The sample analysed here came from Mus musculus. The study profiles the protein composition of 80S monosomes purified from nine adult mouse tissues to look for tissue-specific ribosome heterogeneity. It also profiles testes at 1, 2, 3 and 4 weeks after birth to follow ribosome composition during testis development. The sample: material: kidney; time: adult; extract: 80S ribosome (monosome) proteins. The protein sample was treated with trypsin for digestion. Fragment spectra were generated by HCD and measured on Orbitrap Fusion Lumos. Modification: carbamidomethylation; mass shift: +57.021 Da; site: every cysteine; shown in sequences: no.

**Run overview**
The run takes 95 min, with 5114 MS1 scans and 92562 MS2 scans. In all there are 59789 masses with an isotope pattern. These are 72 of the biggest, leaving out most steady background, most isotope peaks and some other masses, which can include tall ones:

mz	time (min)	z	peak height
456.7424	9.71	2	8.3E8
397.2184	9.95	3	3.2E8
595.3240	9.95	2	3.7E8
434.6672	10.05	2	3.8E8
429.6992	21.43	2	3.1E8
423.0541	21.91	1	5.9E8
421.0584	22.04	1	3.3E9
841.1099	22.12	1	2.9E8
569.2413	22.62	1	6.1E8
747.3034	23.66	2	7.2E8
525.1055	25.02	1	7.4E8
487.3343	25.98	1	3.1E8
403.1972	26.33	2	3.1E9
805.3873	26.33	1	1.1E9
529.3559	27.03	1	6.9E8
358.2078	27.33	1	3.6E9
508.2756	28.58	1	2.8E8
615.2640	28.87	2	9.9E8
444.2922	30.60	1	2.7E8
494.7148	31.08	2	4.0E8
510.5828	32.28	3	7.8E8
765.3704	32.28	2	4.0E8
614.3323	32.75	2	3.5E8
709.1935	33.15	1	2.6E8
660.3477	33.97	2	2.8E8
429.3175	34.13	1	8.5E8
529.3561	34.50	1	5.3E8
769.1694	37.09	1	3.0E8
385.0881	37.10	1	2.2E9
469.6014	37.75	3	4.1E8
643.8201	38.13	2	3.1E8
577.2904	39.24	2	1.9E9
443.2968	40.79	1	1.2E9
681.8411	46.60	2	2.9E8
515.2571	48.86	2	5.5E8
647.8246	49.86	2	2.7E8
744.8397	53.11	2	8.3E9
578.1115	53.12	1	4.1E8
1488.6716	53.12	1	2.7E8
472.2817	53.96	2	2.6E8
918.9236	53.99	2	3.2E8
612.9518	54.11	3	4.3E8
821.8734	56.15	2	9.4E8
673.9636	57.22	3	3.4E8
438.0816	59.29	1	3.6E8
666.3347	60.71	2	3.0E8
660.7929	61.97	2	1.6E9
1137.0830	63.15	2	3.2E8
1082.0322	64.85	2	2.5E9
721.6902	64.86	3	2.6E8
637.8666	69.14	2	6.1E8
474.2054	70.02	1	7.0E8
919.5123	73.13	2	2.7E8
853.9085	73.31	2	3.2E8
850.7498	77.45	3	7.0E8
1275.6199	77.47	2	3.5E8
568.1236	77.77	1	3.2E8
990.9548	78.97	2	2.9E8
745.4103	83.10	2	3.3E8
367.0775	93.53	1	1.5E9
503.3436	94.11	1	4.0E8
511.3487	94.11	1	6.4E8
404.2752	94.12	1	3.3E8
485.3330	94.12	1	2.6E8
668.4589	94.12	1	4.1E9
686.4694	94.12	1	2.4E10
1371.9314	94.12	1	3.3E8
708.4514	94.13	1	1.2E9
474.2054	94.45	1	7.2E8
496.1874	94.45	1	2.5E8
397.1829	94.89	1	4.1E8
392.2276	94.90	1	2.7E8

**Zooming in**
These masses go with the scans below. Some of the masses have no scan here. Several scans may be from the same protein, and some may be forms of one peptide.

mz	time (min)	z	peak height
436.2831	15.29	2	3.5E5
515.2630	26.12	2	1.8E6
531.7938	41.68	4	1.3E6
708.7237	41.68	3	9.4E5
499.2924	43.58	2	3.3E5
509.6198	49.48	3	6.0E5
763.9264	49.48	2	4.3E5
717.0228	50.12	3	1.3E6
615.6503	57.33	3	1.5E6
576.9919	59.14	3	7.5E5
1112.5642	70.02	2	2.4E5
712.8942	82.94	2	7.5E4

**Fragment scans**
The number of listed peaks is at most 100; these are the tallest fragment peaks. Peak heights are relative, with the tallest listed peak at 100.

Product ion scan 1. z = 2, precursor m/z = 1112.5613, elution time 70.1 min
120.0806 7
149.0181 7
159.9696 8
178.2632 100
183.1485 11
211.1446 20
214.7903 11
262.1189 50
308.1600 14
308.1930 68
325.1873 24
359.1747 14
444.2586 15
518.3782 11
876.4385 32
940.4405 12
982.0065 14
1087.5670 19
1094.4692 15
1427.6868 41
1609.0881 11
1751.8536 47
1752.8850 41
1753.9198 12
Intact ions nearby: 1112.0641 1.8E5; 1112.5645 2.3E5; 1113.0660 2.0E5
Fragment ions: {"120.0806": "Imm-F", "262.1189": "b2", "325.1873": "internal NPL", "359.1747": "b3", "876.4385": "y16^2", "1087.5670": "y10", "1427.6868": "b13", "1751.8536": "y16"}
Top hit: FNPLPLNPQDFSGVHGINEK with an M+1 precursor, probability 90%

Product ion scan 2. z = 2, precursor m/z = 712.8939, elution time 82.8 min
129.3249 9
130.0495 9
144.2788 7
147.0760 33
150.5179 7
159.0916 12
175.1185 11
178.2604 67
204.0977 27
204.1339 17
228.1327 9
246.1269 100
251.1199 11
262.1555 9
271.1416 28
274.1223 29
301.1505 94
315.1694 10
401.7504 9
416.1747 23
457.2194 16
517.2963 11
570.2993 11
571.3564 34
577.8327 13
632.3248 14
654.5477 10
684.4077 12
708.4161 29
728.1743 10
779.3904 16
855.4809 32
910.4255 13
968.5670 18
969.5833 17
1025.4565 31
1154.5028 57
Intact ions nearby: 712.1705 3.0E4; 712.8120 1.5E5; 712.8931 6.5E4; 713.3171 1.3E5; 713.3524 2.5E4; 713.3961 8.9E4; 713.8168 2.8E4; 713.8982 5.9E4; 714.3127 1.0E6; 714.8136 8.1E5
Fragment ions: {"159.0916": "Imm-W", "175.1185": "y1", "262.1555": "y2", "271.1416": "b2", "457.2194": "b3", "570.2993": "b4", "571.3564": "y5", "577.8327": "y9^2", "708.4161": "y6", "855.4809": "y7", "968.5670": "y8"}
Top hit: (+43.01)-NLWLFHPIVSR, probability 80%

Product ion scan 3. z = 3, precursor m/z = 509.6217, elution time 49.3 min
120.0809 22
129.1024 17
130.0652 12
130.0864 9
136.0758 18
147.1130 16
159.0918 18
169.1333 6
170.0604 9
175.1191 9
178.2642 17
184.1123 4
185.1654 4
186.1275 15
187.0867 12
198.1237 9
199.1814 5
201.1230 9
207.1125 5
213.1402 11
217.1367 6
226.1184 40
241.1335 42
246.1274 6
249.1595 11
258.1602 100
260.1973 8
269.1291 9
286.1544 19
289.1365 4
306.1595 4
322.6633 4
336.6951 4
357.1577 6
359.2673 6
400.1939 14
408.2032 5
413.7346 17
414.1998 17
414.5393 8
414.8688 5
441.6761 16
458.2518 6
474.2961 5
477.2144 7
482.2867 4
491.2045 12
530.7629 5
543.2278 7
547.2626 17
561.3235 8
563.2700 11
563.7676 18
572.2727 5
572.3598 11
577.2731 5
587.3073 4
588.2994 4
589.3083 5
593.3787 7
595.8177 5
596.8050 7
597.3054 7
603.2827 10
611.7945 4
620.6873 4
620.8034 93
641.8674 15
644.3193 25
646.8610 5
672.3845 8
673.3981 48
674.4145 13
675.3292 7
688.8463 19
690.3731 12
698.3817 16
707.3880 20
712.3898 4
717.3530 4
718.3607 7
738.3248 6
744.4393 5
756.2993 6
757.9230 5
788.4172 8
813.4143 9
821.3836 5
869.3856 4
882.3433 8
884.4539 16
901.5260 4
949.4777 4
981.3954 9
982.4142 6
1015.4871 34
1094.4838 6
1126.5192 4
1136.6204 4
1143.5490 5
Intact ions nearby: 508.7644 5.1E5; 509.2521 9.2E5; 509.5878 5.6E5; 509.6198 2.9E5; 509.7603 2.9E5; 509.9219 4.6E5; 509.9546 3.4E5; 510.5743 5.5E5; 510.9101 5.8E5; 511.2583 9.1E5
Fragment ions: {"175.1191": "y1", "217.1367": "a2", "322.6633": "b5^2", "572.3598": "y5", "641.8674": "y11^2", "644.3193": "b5", "673.3981": "y6", "698.3817": "y12-18^2", "707.3880": "y12^2"}
Top hit: IMERNPITNALVR, probability 90%
Further peaks fit a co-eluting peptide: WVPQMADHSDVLK (3+), giving y1 147.1130, y2 260.1973, b2 286.1544, y3 359.2673, y4 474.2961, y5 561.3235, y7 813.4143, y8 884.4539, y9 1015.4871, y10 1143.5490

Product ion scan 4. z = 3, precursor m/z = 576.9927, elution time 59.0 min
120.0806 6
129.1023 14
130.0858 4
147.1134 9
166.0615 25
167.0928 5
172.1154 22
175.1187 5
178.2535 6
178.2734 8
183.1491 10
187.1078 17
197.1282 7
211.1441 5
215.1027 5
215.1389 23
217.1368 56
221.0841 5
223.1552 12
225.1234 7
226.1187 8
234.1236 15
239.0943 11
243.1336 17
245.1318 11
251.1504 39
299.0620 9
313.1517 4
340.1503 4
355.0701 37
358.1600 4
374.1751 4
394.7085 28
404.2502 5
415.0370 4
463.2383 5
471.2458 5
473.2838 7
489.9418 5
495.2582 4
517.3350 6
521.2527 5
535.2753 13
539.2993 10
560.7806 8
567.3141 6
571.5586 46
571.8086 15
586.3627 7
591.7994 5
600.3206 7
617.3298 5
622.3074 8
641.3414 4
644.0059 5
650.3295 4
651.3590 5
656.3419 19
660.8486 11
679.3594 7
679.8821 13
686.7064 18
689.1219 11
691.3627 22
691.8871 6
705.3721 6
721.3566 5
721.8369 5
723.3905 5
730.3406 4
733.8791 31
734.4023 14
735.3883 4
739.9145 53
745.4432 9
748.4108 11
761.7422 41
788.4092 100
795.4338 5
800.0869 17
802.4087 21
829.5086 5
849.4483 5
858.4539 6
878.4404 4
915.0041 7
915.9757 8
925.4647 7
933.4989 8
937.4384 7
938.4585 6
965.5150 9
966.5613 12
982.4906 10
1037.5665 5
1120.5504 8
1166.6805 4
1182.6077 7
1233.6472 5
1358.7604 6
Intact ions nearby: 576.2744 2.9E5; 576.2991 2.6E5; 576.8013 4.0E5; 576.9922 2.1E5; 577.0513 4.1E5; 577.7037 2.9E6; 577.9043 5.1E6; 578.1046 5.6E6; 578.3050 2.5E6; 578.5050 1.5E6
Fragment ions: {"129.1023": "y1-18", "130.0858": "y1-17", "147.1134": "y1", "223.1552": "a2", "251.1504": "b2", "539.2993": "y14^3", "733.8791": "b13-17^2", "739.9145": "y13^2", "829.5086": "y7", "966.5613": "y8", "1166.6805": "y10"}
Top hit: IHPSQTVHEVLELVK, probability 90%
Further peaks fit a co-eluting peptide: MLEIDPQKVNIHGGAVSLGHPIGMSGAR (5+), giving y1 175.1187, b2 245.1318, b3 374.1751, y5 521.2527, y8 788.4092, y9 925.4647, y10 982.4906, y12 1182.6077

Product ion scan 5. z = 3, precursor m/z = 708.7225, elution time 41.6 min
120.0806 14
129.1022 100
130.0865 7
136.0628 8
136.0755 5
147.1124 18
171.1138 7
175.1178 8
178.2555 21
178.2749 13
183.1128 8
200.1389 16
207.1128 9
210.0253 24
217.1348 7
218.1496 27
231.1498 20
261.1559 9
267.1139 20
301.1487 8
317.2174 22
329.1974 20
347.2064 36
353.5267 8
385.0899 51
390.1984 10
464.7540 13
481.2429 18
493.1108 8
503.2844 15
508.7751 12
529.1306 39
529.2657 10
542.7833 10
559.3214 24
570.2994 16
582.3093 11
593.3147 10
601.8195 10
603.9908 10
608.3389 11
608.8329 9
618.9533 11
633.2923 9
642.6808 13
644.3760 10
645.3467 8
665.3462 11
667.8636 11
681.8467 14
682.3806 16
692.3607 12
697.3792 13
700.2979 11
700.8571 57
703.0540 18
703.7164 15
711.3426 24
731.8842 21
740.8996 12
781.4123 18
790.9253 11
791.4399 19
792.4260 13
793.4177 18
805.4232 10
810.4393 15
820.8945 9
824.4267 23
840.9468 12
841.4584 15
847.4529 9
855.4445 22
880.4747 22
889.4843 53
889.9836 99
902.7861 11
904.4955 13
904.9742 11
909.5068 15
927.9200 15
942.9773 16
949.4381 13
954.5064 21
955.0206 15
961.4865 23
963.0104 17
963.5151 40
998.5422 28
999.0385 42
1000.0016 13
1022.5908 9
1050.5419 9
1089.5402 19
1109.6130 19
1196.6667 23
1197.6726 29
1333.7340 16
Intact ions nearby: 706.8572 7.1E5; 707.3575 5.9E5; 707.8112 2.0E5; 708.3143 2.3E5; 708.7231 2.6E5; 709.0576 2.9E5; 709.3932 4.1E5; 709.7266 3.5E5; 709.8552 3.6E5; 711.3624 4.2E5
Fragment ions: {"120.0806": "Imm-F", "129.1022": "y1-18", "130.0865": "y1-17", "147.1124": "y1", "183.1128": "b2-17", "200.1389": "b2", "218.1496": "y2", "317.2174": "y3", "329.1974": "b3-18", "347.2064": "b3", "464.7540": "b8^2", "503.2844": "y9-17^2", "542.7833": "b10-18^2", "608.3389": "b11^2", "644.3760": "b6", "682.3806": "y6", "703.0540": "prec-17^3", "731.8842": "y13-18^2", "740.8996": "y13^2", "781.4123": "b14-18^2", "791.4399": "b7", "792.4260": "y7-18", "793.4177": "y7-17", "810.4393": "y7", "840.9468": "y15^2", "880.4747": "y16-18^2", "889.4843": "y16^2", "889.9836": "y16^2 13C", "904.4955": "b16^2", "909.5068": "y8", "954.5064": "y17-17^2", "963.0104": "y17^2", "998.5422": "y18^2", "999.0385": "y18^2 13C", "1022.5908": "y9", "1109.6130": "y10", "1196.6667": "y11", "1197.6726": "y11 13C", "1333.7340": "y12"}
Top hit: KAFPTVFHSSLVQHEVVAK, probability 99%

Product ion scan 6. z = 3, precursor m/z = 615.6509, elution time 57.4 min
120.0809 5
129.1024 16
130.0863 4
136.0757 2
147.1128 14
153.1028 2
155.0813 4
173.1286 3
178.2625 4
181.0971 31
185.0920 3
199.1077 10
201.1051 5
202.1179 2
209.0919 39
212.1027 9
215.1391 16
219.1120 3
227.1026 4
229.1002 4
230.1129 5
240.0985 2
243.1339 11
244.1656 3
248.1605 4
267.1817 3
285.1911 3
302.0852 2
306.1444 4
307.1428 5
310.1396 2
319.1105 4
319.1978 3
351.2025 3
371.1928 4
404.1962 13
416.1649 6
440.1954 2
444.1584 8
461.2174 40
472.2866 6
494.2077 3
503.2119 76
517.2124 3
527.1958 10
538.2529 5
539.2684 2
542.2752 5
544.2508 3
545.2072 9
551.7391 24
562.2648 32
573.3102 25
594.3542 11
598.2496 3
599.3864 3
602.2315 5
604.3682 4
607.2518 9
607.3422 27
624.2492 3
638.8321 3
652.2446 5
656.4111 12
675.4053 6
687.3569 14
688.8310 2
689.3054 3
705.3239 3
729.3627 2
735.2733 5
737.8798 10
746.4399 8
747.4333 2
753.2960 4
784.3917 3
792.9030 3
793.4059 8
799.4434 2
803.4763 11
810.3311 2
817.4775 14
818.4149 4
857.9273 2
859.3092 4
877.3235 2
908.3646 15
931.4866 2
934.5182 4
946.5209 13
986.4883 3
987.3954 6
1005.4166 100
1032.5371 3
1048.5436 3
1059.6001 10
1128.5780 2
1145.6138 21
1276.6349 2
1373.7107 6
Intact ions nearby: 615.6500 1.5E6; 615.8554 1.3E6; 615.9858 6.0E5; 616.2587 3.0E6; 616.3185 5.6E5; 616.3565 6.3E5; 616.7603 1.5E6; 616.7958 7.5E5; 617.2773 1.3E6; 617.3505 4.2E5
Fragment ions: {"120.0809": "Imm-F", "129.1024": "y1-18", "130.0863": "y1-17", "147.1128": "y1", "212.1027": "internal GGP", "215.1391": "a2", "243.1339": "b2", "371.1928": "b3", "440.1954": "internal PMPN", "573.3102": "y11^2", "599.3864": "y6", "638.8321": "y12^2", "656.4111": "y7", "687.3569": "y13^2", "729.3627": "y14-17^2", "737.8798": "y14^2", "792.9030": "y15-18^2", "803.4763": "y8", "934.5182": "y9", "1128.5780": "y11-17", "1145.6138": "y11", "1373.7107": "y13"}
Top hit: LEQTPMPNMFGGGPLKK, probability 99%

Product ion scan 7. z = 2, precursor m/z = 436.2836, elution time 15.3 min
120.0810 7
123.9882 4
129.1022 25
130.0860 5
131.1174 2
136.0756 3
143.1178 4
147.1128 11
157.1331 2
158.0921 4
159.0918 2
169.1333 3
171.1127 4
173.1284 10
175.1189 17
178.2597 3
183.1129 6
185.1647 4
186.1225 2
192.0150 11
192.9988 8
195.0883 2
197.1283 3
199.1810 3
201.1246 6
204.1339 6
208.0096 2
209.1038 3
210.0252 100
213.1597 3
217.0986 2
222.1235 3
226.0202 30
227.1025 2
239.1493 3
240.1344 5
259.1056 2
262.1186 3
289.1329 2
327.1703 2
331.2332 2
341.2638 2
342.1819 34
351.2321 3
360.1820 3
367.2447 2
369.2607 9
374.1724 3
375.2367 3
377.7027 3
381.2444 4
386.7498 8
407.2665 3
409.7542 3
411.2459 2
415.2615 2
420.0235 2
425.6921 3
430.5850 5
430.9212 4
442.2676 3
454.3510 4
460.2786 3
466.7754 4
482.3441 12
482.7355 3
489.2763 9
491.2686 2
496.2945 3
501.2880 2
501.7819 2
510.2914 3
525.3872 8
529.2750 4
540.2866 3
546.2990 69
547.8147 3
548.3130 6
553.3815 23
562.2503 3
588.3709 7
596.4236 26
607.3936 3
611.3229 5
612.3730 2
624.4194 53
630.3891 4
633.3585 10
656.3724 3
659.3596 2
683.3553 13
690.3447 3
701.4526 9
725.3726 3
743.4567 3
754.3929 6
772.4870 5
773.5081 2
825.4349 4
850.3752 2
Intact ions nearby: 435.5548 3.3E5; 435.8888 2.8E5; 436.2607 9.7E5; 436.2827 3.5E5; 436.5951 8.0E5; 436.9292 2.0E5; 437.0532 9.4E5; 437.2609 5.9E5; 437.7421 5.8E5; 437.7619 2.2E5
Fragment ions: {"129.1022": "y1-18", "130.0860": "y1-17", "143.1178": "a2", "147.1128": "y1", "171.1127": "b2", "331.2332": "y3", "351.2321": "y6^2", "386.7498": "y7^2", "442.2676": "y4-18", "460.2786": "y4", "588.3709": "y5", "612.3730": "b6", "701.4526": "y6", "772.4870": "y7"}
Top hit: VAIKEALK, probability 90%
Further peaks fit a co-eluting peptide: RVLIAAHGNSLR (3+), giving y1 175.1189, b3 369.2607, y3 375.2367, b4 482.3441, y4 489.2763, y5 546.2990, b5 553.3815, b6 624.4194, y6 683.3553, y7 754.3929, y8 825.4349

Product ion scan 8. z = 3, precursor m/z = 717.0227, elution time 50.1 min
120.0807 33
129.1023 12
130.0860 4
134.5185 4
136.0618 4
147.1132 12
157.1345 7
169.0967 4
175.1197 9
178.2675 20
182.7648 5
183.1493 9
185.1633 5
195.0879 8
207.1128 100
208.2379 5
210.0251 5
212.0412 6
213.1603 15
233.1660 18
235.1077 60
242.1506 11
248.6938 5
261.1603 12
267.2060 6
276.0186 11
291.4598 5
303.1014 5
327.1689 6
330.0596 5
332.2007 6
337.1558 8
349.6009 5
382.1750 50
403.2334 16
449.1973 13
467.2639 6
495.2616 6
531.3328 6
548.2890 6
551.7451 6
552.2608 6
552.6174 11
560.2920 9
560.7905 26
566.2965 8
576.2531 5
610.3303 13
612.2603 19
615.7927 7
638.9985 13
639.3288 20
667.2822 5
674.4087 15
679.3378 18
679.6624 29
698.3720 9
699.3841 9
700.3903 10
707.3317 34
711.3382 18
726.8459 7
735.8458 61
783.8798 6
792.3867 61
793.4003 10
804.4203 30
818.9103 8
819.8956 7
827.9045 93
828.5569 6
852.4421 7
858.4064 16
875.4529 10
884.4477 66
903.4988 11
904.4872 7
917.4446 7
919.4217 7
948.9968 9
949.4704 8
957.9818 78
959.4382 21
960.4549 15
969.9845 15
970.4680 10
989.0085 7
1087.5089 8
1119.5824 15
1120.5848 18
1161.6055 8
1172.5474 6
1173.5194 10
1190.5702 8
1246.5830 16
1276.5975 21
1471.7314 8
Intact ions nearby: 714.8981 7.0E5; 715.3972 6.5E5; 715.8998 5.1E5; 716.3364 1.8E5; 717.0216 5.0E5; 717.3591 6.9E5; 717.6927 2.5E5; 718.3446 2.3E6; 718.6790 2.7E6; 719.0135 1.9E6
Fragment ions: {"120.0807": "Imm-F", "129.1023": "y1-18", "130.0860": "y1-17", "147.1132": "y1", "195.0879": "internal GH", "207.1128": "a2", "233.1660": "internal FI-28", "235.1077": "b2", "242.1506": "internal ALG", "261.1603": "internal FI", "382.1750": "b3", "403.2334": "y4", "467.2639": "a4", "495.2616": "b4", "531.3328": "y5", "548.2890": "b5-18", "566.2965": "b5", "699.3841": "y7-18", "707.3317": "y13^2", "711.3382": "prec-17^3", "726.8459": "y14-18^2", "735.8458": "y14^2", "783.8798": "y15-17^2", "792.3867": "y15^2", "804.4203": "y8", "818.9103": "y16-18^2", "827.9045": "y16^2", "875.4529": "y17-18^2", "884.4477": "y17^2", "903.4988": "y9", "949.4704": "y18-17^2", "957.9818": "y18^2", "970.4680": "b9-18", "1246.5830": "b11", "1276.5975": "y12"}
Top hit: SFFIALGHDEEVSGEKGAQK, probability 99%

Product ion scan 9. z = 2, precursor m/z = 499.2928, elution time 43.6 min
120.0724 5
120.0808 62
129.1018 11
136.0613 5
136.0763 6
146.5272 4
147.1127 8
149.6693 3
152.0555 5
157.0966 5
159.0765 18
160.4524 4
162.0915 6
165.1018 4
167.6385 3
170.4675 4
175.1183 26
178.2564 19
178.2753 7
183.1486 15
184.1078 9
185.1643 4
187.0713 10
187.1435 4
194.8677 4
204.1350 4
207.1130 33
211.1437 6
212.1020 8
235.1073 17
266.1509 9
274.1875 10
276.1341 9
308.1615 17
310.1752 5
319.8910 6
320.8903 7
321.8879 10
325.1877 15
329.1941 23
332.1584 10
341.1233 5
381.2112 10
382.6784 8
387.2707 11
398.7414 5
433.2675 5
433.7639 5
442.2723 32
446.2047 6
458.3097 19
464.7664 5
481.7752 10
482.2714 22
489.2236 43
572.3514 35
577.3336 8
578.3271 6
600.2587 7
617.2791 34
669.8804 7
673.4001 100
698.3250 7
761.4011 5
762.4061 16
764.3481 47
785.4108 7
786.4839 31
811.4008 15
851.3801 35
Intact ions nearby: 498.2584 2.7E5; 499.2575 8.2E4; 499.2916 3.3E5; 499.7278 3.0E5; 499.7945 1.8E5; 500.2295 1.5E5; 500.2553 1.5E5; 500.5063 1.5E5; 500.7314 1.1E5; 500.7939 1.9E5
Relative to scan 3, this peptide measures about 529.27 Da lighter. Recurring here: that scan's y1, y5 and y6.
Fragment ions: {"175.1183": "y1", "184.1078": "a2", "212.1020": "b2", "274.1875": "y2", "308.1615": "b3-17", "325.1877": "b3", "387.2707": "y3", "433.2675": "y8-18^2", "442.2723": "y8^2", "458.3097": "y4", "572.3514": "y5", "673.4001": "y6", "786.4839": "y7"}
Top hit: NPITNALVR, probability 99%

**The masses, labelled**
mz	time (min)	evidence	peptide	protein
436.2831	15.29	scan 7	VAIKEALK	Pm20d1
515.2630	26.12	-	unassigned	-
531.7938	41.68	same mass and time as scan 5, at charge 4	KAFPTVFHSSLVQHEVVAK	Pm20d1
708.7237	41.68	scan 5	KAFPTVFHSSLVQHEVVAK	Pm20d1
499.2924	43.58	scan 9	NPITNALVR	Pm20d1
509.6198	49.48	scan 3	IMERNPITNALVR	Pm20d1
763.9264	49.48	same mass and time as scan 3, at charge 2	IMERNPITNALVR	Pm20d1
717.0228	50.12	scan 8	SFFIALGHDEEVSGEKGAQK	Pm20d1
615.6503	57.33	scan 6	LEQTPMPNMFGGGPLKK	Pm20d1
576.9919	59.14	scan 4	IHPSQTVHEVLELVK	Pm20d1
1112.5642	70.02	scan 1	FNPLPLNPQDFSGVHGINEK with an M+1 precursor	Pm20d1
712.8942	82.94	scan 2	(+43.01)-NLWLFHPIVSR (uncertain)	Pm20d1, if the peptide is right

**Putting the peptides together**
- Scans 1, 3, 4, 5, 6, 7, 8 and 9: 8 peptides of N-fatty-acyl-amino acid synthase/hydrolase PM20D1 (Pm20d1, Q8C165). These scans cover residues 49-56, 85-103, 182-201, 278-294, 324-336, 365-379 and 451-470 of its 503 residues. Scan 2 may belong here too.